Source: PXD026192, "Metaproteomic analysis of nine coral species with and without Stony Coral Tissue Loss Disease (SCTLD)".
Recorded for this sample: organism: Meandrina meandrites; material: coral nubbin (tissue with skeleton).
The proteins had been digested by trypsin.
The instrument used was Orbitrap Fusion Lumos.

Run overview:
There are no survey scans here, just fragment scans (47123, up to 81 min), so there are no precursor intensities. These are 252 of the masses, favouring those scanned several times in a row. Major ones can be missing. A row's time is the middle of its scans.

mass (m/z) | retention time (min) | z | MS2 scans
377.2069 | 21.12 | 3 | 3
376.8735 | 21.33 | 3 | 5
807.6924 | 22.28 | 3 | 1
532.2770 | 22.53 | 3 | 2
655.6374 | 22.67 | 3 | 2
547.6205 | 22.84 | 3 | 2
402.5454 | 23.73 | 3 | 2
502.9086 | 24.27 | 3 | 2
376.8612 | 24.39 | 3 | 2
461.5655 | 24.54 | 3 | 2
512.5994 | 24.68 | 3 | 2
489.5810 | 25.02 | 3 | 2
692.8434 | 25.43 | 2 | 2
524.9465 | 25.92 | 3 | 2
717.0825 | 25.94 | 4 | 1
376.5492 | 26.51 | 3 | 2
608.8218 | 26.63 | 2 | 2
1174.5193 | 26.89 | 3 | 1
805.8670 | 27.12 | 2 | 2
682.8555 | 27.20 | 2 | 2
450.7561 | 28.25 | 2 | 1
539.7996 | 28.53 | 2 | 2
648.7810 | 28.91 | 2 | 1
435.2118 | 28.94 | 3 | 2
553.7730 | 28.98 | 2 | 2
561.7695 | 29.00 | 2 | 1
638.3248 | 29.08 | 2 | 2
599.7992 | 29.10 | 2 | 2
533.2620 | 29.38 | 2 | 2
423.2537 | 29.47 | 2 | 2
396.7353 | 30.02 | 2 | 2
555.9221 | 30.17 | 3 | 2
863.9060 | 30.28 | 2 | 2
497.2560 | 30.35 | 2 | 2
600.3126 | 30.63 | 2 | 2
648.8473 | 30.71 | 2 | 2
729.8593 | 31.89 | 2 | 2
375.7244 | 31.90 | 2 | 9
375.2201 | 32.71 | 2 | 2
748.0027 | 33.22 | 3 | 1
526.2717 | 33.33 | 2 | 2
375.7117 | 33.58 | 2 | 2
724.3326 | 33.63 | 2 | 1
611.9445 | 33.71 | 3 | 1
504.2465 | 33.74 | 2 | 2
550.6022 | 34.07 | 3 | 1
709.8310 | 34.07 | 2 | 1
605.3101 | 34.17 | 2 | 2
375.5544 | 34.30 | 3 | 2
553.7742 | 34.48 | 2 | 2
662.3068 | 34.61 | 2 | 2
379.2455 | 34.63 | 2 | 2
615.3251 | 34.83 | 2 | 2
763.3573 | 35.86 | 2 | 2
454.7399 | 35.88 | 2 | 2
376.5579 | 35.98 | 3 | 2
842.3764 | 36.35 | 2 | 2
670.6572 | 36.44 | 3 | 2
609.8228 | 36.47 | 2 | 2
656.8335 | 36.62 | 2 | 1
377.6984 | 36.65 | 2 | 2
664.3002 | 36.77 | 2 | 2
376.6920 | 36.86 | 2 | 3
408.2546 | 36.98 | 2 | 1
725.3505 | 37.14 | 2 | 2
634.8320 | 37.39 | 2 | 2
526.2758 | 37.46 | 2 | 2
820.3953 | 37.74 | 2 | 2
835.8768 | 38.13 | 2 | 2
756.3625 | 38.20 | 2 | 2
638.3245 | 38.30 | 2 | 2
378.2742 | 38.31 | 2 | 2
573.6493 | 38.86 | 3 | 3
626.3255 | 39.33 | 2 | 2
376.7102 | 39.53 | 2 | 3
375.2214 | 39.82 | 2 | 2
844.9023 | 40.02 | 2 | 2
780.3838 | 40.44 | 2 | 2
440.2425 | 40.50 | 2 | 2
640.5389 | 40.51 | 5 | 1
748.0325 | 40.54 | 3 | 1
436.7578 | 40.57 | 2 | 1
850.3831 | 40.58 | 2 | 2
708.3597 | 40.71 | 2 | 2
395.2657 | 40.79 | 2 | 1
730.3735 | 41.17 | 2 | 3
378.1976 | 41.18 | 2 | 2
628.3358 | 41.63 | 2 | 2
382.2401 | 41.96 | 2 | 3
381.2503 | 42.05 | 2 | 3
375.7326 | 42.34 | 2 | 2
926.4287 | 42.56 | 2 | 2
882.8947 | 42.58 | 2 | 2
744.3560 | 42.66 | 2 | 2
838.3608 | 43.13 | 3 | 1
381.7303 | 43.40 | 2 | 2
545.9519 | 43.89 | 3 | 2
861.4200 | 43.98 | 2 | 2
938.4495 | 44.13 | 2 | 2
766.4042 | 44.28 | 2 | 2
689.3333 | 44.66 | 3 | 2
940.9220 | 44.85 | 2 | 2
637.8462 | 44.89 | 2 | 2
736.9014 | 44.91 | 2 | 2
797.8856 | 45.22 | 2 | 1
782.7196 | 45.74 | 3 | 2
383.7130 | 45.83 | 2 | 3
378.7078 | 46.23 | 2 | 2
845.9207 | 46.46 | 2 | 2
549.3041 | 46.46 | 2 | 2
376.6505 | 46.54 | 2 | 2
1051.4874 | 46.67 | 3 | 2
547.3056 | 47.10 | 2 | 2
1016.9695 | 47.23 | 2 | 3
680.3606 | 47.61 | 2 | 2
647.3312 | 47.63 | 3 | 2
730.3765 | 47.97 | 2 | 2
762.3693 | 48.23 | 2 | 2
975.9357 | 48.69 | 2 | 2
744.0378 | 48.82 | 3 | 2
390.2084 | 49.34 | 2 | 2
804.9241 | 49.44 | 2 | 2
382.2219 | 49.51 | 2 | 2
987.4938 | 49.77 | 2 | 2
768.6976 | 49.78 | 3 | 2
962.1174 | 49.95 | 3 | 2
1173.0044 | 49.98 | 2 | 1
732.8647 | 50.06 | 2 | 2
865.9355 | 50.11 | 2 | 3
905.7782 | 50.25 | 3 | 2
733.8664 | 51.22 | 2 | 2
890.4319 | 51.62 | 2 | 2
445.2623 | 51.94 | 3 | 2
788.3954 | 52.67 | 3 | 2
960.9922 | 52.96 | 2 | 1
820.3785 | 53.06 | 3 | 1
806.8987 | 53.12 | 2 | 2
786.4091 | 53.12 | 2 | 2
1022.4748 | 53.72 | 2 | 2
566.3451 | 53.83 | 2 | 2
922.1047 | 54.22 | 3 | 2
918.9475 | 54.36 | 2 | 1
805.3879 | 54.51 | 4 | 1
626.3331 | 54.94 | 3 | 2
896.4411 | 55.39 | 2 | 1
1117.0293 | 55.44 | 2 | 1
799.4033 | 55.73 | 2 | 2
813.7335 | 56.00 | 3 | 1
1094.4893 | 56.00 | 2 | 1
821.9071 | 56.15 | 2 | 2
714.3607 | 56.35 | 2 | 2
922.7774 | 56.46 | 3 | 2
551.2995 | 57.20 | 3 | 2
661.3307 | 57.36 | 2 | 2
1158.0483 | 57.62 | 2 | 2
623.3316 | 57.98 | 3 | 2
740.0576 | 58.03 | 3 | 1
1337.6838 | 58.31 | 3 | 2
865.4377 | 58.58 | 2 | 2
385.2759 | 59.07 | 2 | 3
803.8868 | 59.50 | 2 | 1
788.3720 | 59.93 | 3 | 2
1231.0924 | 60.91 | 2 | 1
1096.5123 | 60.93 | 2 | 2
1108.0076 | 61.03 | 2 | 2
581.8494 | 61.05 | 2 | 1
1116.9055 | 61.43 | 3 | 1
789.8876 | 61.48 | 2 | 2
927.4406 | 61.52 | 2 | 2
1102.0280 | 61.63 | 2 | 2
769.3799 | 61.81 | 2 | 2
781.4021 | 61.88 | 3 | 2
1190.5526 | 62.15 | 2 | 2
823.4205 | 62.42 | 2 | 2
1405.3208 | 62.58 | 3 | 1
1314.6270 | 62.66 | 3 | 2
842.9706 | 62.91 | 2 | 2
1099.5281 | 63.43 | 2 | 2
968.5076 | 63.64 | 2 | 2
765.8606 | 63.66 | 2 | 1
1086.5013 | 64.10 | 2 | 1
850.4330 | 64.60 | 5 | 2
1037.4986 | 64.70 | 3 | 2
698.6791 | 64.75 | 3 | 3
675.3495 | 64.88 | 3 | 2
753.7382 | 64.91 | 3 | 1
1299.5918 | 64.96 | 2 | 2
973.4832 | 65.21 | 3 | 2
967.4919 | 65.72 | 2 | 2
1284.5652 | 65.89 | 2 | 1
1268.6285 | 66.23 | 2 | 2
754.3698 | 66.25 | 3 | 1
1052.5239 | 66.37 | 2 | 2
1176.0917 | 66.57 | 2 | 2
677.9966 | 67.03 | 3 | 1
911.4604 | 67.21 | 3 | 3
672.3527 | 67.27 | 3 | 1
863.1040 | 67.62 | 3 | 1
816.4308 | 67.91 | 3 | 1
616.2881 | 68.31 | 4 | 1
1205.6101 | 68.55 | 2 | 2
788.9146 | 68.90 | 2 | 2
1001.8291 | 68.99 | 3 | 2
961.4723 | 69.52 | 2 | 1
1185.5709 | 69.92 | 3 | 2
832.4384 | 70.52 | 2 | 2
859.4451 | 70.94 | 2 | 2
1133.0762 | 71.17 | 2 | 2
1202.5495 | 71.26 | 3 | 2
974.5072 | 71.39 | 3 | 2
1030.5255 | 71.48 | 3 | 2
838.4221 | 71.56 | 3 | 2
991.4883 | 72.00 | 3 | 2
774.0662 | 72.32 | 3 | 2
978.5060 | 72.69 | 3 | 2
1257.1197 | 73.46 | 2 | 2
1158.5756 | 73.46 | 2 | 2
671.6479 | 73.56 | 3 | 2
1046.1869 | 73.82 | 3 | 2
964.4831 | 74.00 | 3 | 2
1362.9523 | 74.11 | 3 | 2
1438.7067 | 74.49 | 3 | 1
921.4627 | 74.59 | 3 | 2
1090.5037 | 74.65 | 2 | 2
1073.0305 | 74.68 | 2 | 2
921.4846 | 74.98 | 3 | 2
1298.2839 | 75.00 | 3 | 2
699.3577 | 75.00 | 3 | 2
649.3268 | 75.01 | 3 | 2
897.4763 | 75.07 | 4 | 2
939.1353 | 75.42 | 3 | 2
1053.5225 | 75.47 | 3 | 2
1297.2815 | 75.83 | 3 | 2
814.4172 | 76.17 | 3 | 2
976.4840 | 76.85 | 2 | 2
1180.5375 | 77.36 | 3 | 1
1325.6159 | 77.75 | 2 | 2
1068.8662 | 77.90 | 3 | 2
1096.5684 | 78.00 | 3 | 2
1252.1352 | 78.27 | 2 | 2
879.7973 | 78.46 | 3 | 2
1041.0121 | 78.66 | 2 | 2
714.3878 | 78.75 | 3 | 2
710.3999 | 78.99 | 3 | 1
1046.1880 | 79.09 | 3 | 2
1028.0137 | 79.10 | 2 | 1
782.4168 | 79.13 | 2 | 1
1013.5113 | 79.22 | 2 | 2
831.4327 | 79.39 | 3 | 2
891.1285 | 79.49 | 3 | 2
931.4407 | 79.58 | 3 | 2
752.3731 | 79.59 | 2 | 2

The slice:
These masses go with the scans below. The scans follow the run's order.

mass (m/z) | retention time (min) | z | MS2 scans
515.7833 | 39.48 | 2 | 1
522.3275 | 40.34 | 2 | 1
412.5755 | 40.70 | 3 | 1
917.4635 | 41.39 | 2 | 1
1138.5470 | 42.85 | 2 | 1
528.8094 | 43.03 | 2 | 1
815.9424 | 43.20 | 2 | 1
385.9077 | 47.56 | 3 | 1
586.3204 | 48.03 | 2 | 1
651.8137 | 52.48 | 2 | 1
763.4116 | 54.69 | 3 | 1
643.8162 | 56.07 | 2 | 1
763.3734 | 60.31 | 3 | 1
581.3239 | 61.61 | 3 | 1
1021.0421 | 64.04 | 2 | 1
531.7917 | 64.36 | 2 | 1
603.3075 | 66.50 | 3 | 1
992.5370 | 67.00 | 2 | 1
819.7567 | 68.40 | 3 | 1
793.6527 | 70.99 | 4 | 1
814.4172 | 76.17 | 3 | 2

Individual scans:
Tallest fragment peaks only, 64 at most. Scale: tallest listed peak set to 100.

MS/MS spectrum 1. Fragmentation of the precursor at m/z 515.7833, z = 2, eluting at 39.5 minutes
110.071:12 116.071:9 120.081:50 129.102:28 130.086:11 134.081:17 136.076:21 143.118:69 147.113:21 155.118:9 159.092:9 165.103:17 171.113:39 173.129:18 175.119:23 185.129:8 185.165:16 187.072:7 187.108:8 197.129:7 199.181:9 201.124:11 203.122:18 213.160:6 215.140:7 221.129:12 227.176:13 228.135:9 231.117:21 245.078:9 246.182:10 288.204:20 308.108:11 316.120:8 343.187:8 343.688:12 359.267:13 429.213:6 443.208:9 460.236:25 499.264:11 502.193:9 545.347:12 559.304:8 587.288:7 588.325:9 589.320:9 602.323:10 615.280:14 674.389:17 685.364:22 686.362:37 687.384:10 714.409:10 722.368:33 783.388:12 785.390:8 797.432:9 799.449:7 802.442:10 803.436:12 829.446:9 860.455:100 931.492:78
Matched peaks: y1 +K (147.113), y2 +V (246.182), y3 +L (359.267), y4 +W (545.347), y5 +E (674.389), y6 +E (803.436), y7 +G (860.455), y8 +A (931.492), b2 +VA (171.113), b3 +G (228.135), b7 (785.390), y1-H2O (129.102), y1-NH3 (130.086), a2 (143.118), int EWL (429.213), int GEEW (502.193), imm. W (159.092)
Assignment: VAGEEWLVK, probability 99%

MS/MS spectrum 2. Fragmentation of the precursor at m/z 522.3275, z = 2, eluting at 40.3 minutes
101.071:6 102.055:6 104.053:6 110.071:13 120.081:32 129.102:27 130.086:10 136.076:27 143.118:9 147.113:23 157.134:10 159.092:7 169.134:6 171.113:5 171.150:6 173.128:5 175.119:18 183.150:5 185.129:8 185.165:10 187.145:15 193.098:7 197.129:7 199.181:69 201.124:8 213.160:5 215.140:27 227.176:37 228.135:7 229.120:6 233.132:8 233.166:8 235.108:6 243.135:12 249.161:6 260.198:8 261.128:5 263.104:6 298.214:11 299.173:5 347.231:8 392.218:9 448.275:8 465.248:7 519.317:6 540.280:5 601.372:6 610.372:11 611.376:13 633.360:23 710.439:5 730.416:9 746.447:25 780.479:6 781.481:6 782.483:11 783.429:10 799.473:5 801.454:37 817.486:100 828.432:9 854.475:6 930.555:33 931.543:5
Matched peaks: -
Assignment: unassigned

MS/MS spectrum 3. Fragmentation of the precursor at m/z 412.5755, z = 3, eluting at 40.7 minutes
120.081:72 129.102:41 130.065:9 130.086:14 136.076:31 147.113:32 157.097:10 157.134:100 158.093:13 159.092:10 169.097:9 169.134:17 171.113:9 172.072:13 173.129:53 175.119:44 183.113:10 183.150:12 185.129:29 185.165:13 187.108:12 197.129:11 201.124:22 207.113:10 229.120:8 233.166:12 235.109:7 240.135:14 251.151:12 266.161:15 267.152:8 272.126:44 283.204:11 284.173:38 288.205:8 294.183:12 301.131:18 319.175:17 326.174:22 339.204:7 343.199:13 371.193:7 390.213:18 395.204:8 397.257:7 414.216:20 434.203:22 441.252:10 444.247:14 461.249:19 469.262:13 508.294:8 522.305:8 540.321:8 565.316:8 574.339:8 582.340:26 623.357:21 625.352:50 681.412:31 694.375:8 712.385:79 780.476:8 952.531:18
Matched peaks: y1 +K (147.113), y2 +H (284.173), y3 +L (397.257), y5 +NA (582.340), y6 +V (681.412), y7 +V (780.476), b2 +AI (185.129), y1-H2O (129.102), y1-NH3 (130.086), y2-H2O (266.161), y5-NH3 (565.316), a2 (157.134), int VGD (272.126), int VGDV (371.193)
Assignment: AIVGDVVNALHK, probability 99%

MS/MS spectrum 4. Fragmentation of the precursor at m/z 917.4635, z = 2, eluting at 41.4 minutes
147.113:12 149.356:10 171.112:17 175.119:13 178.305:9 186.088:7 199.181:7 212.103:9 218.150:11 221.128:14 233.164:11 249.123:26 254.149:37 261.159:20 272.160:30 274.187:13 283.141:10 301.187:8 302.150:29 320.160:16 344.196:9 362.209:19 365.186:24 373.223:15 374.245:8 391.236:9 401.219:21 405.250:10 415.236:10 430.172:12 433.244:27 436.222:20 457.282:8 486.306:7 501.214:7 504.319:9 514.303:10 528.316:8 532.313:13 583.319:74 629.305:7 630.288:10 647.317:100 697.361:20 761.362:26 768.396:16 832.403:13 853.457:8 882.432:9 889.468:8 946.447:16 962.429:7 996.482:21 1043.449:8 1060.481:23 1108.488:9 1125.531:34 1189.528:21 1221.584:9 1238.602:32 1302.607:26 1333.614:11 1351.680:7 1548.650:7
Matched peaks: -
Assignment: no confident match

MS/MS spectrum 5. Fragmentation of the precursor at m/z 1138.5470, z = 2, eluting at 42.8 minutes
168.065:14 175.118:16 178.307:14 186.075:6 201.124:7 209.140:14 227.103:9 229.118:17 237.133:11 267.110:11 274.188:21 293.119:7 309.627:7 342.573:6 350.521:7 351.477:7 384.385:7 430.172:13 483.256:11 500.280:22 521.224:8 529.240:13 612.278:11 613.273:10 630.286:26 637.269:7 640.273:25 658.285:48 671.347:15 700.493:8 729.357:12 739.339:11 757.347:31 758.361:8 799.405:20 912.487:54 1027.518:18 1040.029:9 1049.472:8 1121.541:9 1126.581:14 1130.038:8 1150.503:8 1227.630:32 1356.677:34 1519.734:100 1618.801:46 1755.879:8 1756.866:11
Matched peaks: y1 +R (175.118), y2 +V (274.188), y4 +PE (500.280), y6 +GN (671.347), y7 +Q (799.405), y8 +I (912.487), y9 +D (1027.518), y10 +V (1126.581), y11 +T (1227.630), y12 +E (1356.677), y13 +Y (1519.734), y14 +V (1618.801), y15 +H (1755.879), b2 +EV (229.118), b4 +YE (521.224), b5 +H (658.285), b6 +V (757.347), b9 +YET (1150.503), b12^2 +VDI (739.339), y4-NH3 (483.256), b5-H2O (640.273), a2 (201.124), a5 (630.286), a6 (729.357), parent-NH3^2 (1130.038), int HV-CO (209.140), int PE (227.103), int HV (237.133), int EH (267.110), int YEH (430.172), int VYEH (529.240)
Assignment: EVYEHVYETVDIQGNPEVR, probability 99%

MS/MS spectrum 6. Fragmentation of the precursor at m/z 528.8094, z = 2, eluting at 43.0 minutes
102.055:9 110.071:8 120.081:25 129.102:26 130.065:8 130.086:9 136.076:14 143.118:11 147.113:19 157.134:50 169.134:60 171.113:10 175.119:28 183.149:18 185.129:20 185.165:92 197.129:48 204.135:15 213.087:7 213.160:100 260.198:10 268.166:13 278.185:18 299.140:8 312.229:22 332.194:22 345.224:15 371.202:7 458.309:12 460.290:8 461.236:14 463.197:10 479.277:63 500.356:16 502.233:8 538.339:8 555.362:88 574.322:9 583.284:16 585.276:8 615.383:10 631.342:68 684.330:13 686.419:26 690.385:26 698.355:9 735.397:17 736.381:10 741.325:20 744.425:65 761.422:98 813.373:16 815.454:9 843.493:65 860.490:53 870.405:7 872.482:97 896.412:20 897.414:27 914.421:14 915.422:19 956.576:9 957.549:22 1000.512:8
Matched peaks: y1 +K (147.113), y2 +L (260.198), y6 (690.385), y7 +A (761.422), y8 +V (860.490), y9 +P (957.549), y9^2 (479.277), b2 +VP (197.129), y1-H2O (129.102), y1-NH3 (130.086), b3-H2O (278.185), a2 (169.134), int PVA (268.166), imm. E (102.055)
Assignment: VPVAGMEILK, probability 99%

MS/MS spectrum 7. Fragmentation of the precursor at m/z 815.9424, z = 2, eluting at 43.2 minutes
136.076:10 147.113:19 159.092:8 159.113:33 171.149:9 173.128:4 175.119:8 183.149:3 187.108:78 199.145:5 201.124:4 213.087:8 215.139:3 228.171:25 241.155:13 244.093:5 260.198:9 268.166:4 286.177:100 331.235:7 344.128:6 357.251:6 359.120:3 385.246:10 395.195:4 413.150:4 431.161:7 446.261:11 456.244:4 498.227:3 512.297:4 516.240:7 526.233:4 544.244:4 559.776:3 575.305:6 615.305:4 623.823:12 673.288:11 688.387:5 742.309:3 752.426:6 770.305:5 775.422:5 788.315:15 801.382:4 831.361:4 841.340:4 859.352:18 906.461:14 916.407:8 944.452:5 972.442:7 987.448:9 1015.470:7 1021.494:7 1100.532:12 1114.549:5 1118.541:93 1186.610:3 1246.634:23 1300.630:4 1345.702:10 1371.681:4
Matched peaks: -
Assignment: none found

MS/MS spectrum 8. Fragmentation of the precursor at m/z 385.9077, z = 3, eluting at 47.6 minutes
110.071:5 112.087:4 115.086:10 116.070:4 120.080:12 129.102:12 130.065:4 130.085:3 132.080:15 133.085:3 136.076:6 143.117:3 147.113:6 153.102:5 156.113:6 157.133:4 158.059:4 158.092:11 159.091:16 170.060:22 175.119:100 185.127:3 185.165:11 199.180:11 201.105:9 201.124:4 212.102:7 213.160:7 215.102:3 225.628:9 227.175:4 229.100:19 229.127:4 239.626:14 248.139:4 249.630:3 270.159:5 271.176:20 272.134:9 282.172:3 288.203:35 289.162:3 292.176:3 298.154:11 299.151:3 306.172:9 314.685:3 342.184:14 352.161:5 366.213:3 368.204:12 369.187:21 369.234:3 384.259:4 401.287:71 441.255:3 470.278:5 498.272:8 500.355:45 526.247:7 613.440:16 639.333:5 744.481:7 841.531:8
Matched peaks: y1 +R (175.119), y2 +L (288.203), y3 +I (401.287), y4 +V (500.355), y5 +L (613.440), y6 +M (744.481), y7 +P (841.531), b2^2 +WK (158.092), y2-NH3 (271.176), y3-NH3 (384.259), b2-NH3 (298.154), b4-NH3 (526.247), b5-NH3 (639.333), int LV-CO (185.165), int IL-CO (199.180), int PM-CO (201.105), int LV (213.160), int IL (227.175), int PM (229.100), int PML (342.184), int PMLV (441.255), int KPML (470.278), imm. R-NH3 (112.087), imm. W (159.091)
Assignment: WKPMLVILR, probability 99%

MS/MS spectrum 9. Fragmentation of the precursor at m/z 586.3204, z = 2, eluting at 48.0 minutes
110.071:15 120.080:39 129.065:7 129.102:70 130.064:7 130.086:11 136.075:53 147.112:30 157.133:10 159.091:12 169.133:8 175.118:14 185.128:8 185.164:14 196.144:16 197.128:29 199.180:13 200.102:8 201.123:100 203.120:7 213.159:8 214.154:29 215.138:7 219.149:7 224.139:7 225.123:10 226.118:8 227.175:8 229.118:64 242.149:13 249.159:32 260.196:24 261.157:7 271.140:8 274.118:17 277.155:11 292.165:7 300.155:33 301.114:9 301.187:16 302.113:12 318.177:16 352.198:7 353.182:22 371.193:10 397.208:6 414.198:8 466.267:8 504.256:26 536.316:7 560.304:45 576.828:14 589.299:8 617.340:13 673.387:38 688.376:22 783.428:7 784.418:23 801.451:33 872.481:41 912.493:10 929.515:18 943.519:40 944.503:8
Matched peaks: y1 +K (147.112), y2 +L (260.196), y5 +GQD (560.304), y6 +L (673.387), y7 +Q (801.451), y8 +A (872.481), y9 +A (943.519), b2 +DL (229.118), b3 +A (300.155), b4 +A (371.193), y1-H2O (129.102), y1-NH3 (130.086), y7-H2O (783.428), y7-NH3 (784.418), b4-H2O (353.182), a2 (201.123), int LA-CO (157.133), int LA (185.128), int AQ (200.102), int QL-CO (214.154), int QL (242.149), int AAQ (271.140), int GQD (301.114), int LGQD (414.198)
Assignment: DLAAQLGQDLK, probability 99%

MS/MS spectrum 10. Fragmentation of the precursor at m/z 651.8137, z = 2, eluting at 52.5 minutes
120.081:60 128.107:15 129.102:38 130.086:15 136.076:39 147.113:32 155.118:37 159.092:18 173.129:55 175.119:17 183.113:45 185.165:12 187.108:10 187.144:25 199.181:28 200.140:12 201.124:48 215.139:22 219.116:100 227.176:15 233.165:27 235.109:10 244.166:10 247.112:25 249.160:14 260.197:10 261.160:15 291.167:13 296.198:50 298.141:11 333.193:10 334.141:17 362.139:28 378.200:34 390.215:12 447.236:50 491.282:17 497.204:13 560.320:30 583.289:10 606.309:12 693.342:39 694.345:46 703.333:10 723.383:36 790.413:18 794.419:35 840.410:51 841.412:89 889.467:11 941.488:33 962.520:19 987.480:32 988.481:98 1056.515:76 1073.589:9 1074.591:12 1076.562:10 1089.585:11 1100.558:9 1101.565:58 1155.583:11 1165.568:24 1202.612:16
Matched peaks: y1 +K (147.113), y2 +W (333.193), y3 +G (390.215), y4 +G (447.236), y5 +I (560.320), y6 +Y (723.383), y7 +A (794.419), y8 +F (941.488), y9 +D (1056.515), y10 +V (1155.583), b2 +M(+15.99)V (247.112), b3 +D (362.139), y1-H2O (129.102), y1-NH3 (130.086), b2-CH4SO (183.113), b3-CH4SO (298.141), a2 (219.116), a3 (334.141), int DFAY (497.204), imm. F (120.081), imm. Y (136.076), imm. W (159.092)
Assignment: M(+15.99)VDFAYIGGWK, probability 99%

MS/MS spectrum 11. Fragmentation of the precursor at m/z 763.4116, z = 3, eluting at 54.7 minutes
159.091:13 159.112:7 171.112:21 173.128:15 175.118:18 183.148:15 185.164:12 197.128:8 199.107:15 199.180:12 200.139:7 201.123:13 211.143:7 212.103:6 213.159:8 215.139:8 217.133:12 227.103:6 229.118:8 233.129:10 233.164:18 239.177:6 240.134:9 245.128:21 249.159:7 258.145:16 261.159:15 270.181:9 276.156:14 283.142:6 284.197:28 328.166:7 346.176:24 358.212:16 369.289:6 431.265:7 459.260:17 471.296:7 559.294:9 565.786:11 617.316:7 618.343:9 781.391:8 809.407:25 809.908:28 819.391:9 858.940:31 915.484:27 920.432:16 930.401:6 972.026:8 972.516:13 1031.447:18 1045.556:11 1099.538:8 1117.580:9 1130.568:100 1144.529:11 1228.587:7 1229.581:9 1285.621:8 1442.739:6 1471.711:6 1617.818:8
Matched peaks: y2 +EK (276.156), y6 (618.343), y10 (1117.580), y10^2 (559.294), y15 (1617.818), y15^2 (809.407), y16^2 +V (858.940), y17^2 +L (915.484), y18^2 +L (972.026), y19^2 +F (1045.556), b2 +TP (199.107), b3 +F (346.176), b4 +L (459.260), y2-H2O (258.145), b3-H2O (328.166), a2 (171.112), a4 (431.265), int LVG (270.181), int PFL (358.212), int PFLL (471.296), y15^2 isotope (809.908)
Assignment: TPFLLVGTQVDLRDDAGTIEK, probability 90%

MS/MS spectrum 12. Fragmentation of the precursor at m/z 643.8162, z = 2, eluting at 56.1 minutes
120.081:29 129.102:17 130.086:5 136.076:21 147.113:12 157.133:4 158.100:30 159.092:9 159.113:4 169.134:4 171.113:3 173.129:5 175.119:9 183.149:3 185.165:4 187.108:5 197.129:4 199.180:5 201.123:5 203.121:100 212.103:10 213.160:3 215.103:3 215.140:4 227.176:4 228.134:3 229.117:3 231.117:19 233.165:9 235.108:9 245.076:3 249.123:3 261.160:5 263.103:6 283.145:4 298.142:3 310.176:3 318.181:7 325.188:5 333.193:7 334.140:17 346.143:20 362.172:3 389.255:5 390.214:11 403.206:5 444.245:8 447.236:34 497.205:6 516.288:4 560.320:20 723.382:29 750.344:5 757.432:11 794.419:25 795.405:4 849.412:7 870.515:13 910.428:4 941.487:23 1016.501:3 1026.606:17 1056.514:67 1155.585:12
Compared with scan 10, this peptide measures about 16.00 Da lighter. The peaks in common include that scan's y3, y4, y5, y6, y7, y8, y9 and y10. Shifted by that mass: scan 10's b2 to 231.117, b3 to 346.143.
Matched peaks: y1 +K (147.113), y2 +W (333.193), y3 +G (390.214), y4 +G (447.236), y5 +I (560.320), y6 +Y (723.382), y7 +A (794.419), y8 +F (941.487), y9 +D (1056.514), y10 +V (1155.585), b2 +MV (231.117), b3 +D (346.143), y1-H2O (129.102), y1-NH3 (130.086), a2 (203.121), int IG (171.113), int VD-CO (187.108), int VD (215.103), int IGG (228.134), int AY (235.108), int DF (263.103), int DFA (334.140), int VDF (362.172), int DFAY (497.205), imm. F (120.081), imm. Y (136.076), imm. W (159.092)
Assignment: MVDFAYIGGWK, probability 99%

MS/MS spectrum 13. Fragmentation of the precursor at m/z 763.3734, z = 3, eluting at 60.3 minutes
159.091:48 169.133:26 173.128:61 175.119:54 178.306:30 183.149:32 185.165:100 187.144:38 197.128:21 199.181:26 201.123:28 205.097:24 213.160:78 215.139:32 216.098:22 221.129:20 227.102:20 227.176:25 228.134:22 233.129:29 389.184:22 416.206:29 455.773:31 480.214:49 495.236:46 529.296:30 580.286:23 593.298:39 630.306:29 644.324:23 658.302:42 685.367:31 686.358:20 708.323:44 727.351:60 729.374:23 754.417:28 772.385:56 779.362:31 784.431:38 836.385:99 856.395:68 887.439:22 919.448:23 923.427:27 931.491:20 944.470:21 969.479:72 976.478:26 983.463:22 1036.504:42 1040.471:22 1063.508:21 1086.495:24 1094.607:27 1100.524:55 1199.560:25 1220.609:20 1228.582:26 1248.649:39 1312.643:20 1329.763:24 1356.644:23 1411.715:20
Matched peaks: y4 (480.214), y5 +I (593.298), y6 +D (708.323), y7 +A (779.362), y8 +G (836.385), y9 +F (983.463), y10 +G (1040.471), b2 +LV (213.160), b7 (685.367), b8 +V (784.431), y5-CH4SO (529.296), y6-CH4SO (644.324), y8-CH4SO (772.385), y9-CH4SO (919.448), y10-CH4SO (976.478), y11-CH4SO (1063.508), a2 (185.165)
Assignment: LVGPNGFVFTESGFGADIGM(+15.99)EK, probability 99%

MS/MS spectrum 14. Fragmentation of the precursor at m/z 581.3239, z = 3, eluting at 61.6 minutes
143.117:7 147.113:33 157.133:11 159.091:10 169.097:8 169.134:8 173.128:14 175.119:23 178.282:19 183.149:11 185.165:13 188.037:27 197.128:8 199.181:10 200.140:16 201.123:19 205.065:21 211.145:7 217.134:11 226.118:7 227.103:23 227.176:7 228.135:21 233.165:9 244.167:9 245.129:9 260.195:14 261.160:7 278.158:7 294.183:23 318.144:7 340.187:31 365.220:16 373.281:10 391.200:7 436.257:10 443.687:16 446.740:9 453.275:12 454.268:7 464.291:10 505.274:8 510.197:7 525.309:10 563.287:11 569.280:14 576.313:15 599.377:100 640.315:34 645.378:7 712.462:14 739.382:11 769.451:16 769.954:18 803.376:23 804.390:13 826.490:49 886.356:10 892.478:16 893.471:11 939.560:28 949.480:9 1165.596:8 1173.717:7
Matched peaks: y1 +K (147.113), y2 +I (260.195), y3 +I (373.281), y5 +PE (599.377), y6 +I (712.462), y7 +N (826.490), y14^2 (769.451), b2 +GM(+15.99) (205.065), b6 (569.280), b7 +A (640.315), b8 +Y (803.376), b6-CH4SO (505.274), b7-CH4SO (576.313), b8-CH4SO (739.382), int PPV (294.183), int IPE (340.187), int PPVA (365.220), int YLN (391.200), int PPVAA (436.257), y14^2 isotope (769.954)
Assignment: GM(+15.99)PPVAAYLNIPEIIK, probability 99%

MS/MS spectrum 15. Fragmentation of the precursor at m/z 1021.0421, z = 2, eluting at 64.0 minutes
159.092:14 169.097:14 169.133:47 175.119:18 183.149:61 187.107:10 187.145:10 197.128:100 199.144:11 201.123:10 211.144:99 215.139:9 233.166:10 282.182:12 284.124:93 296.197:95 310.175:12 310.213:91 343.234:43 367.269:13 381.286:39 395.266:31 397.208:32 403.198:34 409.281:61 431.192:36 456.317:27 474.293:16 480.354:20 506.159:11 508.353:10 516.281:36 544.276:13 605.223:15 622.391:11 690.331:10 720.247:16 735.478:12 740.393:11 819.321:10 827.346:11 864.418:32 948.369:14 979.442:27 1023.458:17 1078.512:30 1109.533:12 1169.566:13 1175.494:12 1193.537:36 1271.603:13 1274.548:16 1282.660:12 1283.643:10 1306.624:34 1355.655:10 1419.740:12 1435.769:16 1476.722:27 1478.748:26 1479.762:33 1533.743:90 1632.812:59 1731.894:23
Matched peaks: y7 (864.418), y8 +D (979.442), y9 +V (1078.512), y10 +D (1193.537), y11 +L (1306.624), y13 +GL (1476.722), y14 +G (1533.743), y15 +V (1632.812), y16 +V (1731.894), b2 +LP (211.144), b3 +V (310.213), b4 +V (409.281), b5 +V (508.353), b7 +GG (622.391), b8 +L (735.478), a2 (183.149), a4 (381.286), a5 (480.354), int PVV (296.197), int PVVV (395.266)
Assignment: LPVVVGGLLDVDC(+57.02)SEDIIK, probability 90%

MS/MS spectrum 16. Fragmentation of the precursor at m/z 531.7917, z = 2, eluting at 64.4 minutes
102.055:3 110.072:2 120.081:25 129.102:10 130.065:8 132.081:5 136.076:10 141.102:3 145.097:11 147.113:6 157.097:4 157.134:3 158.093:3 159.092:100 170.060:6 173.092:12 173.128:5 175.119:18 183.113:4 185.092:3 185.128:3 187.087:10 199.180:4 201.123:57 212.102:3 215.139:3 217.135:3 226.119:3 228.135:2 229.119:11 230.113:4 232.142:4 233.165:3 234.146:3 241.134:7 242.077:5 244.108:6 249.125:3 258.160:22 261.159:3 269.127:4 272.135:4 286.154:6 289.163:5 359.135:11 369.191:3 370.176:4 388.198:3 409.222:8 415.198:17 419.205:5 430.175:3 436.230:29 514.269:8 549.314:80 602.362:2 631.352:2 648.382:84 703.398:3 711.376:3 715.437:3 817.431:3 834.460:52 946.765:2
Matched peaks: y1 +R (175.119), y2 +G (232.142), y3 +G (289.163), y4 +F (436.230), y5 +L (549.314), y6 +V (648.382), y7 +W (834.460), b2 +LD (229.119), b3 +W (415.198), b4 +V (514.269), y1-NH3 (158.093), y3-NH3 (272.135), y4-NH3 (419.205), y6-NH3 (631.352), y7-NH3 (817.431), y7-NH3^2 (409.222), a2 (201.123), int LF-CO (233.165), int WV-CO (258.160), int LF (261.159), int WV (286.154), imm. F (120.081), imm. W (159.092)
Assignment: LDWVLFGGR, probability 99%

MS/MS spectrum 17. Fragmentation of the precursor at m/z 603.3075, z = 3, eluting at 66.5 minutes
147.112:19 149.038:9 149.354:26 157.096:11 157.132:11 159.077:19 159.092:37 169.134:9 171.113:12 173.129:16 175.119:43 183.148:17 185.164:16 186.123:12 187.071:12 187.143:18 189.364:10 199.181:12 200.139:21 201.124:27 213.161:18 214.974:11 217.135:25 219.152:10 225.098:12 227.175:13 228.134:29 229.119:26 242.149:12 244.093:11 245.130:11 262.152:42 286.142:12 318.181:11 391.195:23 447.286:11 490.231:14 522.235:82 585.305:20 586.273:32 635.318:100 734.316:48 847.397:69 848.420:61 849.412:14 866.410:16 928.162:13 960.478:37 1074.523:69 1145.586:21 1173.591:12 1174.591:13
Matched peaks: y1 +R (175.119), y2 +S (262.152), y3 +Q(+0.98) (391.195), y4 +M (522.235), y5 +L (635.318), b2 +DA (187.071), b6 (734.316), b7 +I (847.397), b8 +L (960.478), b9 +N (1074.523), b10 +V (1173.591), a2 (159.077), int VL-CO (185.164), int IL-CO (199.181), int LN-CO (200.139), int VL (213.161), int LM-CO (217.135), int IL (227.175), int LN (228.134), int LM (245.130), b10 isotope (1174.591)
Assignment: DAFRDEILNVLMQ(+0.98)SR, probability 99%

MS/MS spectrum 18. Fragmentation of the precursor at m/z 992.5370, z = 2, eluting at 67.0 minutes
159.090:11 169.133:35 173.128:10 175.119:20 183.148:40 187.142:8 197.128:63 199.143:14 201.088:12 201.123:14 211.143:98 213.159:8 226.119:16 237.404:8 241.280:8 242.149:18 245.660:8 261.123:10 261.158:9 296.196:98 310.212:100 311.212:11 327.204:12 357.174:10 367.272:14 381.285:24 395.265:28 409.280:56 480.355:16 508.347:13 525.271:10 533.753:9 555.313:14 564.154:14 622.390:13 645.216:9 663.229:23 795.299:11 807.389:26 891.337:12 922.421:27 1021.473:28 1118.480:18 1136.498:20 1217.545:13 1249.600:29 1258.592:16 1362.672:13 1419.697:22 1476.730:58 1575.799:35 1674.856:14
Compared with scan 15, this peptide measures about 57.01 Da lighter. Shared peaks include scan 15's b2, b3, b4, b5 and b7. Moved by the same mass: scan 15's y7 to 807.389, y8 to 922.421, y11 to 1249.600, y13 to 1419.697, y14 to 1476.730.
Matched peaks: y7 (807.389), y8 +D (922.421), y9 +V (1021.473), y10 +D (1136.498), y11 +L (1249.600), y12 +L (1362.672), y13 +G (1419.697), y14 +G (1476.730), y15 +V (1575.799), y16 +V (1674.856), b2 +LP (211.143), b3 +V (310.212), b4 +V (409.280), b5 +V (508.347), b7 +GG (622.390), a2 (183.148), a4 (381.285), a5 (480.355), int PV-CO (169.133), int PV (197.128), int VV (199.143), int PVV (296.196), int VGGL (327.204), int PVVV (395.265)
Assignment: LPVVVGGLLDVDCSEDIIK, probability 99%

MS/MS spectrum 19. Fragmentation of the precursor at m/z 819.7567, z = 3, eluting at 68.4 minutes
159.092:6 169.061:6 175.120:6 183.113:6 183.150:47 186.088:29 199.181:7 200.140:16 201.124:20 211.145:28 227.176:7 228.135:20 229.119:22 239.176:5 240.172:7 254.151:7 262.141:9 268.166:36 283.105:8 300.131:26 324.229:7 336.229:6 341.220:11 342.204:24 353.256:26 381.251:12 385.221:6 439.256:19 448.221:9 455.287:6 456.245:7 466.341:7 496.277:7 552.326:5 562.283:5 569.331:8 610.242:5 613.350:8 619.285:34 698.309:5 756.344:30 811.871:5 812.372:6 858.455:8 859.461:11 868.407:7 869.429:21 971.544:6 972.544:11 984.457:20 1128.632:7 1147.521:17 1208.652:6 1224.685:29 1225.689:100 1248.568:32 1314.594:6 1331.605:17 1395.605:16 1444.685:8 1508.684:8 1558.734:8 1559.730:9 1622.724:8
Matched peaks: y2 +DK (262.141), y3 +W (448.221), y5 +GN (619.285), y6 +H (756.344), y7 +L (869.429), y8 +D (984.457), y9 +Y (1147.521), y10 +T (1248.568), y11 +M(+15.99) (1395.605), y11^2 (698.309), y12 +L (1508.684), y13 +N (1622.724), y13^2 (811.871), y14^2 +L (868.407), b3 +LGP (268.166), b4 +L (381.251), y11-CH4SO (1331.605), y12-CH4SO (1444.685), y13-CH4SO (1558.734), a3 (240.172), a4 (353.256), int PLL (324.229), int ILN (341.220), int LLD (342.204), int PLLD (439.256), int LLDI (455.287), int DILN (456.245), imm. W (159.092), y13^2 isotope (812.372), y13-CH4SO isotope (1559.730)
Assignment: LGPLLDILNLM(+15.99)TYDLHGNWDK, probability 98%

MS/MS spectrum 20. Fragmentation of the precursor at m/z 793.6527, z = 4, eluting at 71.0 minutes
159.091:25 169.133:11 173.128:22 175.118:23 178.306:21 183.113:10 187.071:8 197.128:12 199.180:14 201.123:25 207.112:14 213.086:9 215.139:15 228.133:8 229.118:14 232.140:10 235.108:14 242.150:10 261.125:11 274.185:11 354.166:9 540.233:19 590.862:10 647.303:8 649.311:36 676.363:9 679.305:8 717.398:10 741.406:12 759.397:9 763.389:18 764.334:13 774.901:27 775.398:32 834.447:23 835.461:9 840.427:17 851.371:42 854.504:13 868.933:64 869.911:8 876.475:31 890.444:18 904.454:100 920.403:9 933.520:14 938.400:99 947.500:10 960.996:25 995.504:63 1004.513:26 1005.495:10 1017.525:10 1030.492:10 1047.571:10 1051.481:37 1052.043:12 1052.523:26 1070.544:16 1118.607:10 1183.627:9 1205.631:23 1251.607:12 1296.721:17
Matched peaks: y1 +R (175.118), y2 +G (232.140), y6 (649.311), y7 +D (764.334), y8 +S (851.371), y9 +S (938.400), y10 +I (1051.481), y12 +SI (1251.607), y17^2 (869.911), b10 (1070.544), b11 +I (1183.627), b12 +L (1296.721), b13^2 +H (717.398), b14^2 +D (774.901), b15^2 +M (840.427), b16^2 +G (868.933), b17^2 +A (904.454), b18^2 +I (960.996), b19^2 +S (1004.513), y9-H2O (920.403), b10-H2O (1052.523), b19-H2O^2 (995.504), b20-H2O^2 (1052.043), int IS-CO (173.128), int IS-H2O (183.113), int TI-H2O (197.128), int IS (201.123), int TI (215.139), int DI (229.118), int GAI (242.150), b14^2 isotope (775.398)
Assignment: IRAETIAAEDILHDMGAISIISSDSQAMGR, probability 99%

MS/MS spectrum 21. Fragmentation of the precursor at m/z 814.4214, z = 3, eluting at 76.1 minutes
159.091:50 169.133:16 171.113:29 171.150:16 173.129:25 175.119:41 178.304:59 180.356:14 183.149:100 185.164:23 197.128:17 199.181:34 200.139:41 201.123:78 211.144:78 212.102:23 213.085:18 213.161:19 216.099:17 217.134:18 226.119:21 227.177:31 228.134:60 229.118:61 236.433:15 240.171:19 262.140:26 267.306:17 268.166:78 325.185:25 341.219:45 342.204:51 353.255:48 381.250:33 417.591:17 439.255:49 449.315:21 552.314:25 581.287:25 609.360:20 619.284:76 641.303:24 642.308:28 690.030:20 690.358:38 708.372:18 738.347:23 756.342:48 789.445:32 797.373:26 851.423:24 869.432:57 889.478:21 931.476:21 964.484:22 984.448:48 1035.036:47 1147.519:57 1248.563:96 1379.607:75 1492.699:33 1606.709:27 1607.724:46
Against scan 19, this peptide measures about 16.01 Da lighter. Shared peaks include that scan's b4, y2, y5, y6, y7, y8, y9 and y10. Moved by the same mass: that scan's y11 to 1379.607, y12 to 1492.699.
Matched peaks: y2 +DK (262.140), y5 +GNW (619.284), y6 +H (756.342), y7 +L (869.432), y8 +D (984.448), y9 +Y (1147.519), y10 +T (1248.563), y11 +M (1379.607), y12 +L (1492.699), b2 +LG (171.113), b3 +P (268.166), b4 +L (381.250), b6 +LD (609.360), y3-NH3^2 (216.099), y7-H2O (851.423), a3 (240.171), a4 (353.255), int ILN (341.219), int LLD (342.204), int PLLD (439.255), imm. W (159.091)
Assignment: LGPLLDILNLMTYDLHGNWDK, probability 99%

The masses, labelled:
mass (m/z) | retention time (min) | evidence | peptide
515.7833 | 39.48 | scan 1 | VAGEEWLVK
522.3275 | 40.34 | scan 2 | unknown
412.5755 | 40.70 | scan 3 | AIVGDVVNALHK
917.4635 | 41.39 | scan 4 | unknown
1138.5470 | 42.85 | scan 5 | EVYEHVYETVDIQGNPEVR
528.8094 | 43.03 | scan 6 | VPVAGMEILK
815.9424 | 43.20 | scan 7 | unknown
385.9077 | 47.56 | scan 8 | WKPMLVILR
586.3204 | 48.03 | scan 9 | DLAAQLGQDLK
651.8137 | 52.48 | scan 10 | M(+15.99)VDFAYIGGWK
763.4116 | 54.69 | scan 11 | TPFLLVGTQVDLRDDAGTIEK
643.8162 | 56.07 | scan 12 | MVDFAYIGGWK
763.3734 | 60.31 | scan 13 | LVGPNGFVFTESGFGADIGM(+15.99)EK
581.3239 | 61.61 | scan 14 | GM(+15.99)PPVAAYLNIPEIIK
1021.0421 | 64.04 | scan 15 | LPVVVGGLLDVDC(+57.02)SEDIIK
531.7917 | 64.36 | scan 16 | LDWVLFGGR
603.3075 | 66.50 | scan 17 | DAFRDEILNVLMQ(+0.98)SR
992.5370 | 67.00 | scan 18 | LPVVVGGLLDVDCSEDIIK
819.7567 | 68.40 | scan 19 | LGPLLDILNLM(+15.99)TYDLHGNWDK
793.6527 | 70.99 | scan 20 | IRAETIAAEDILHDMGAISIISSDSQAMGR
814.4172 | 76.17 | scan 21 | LGPLLDILNLMTYDLHGNWDK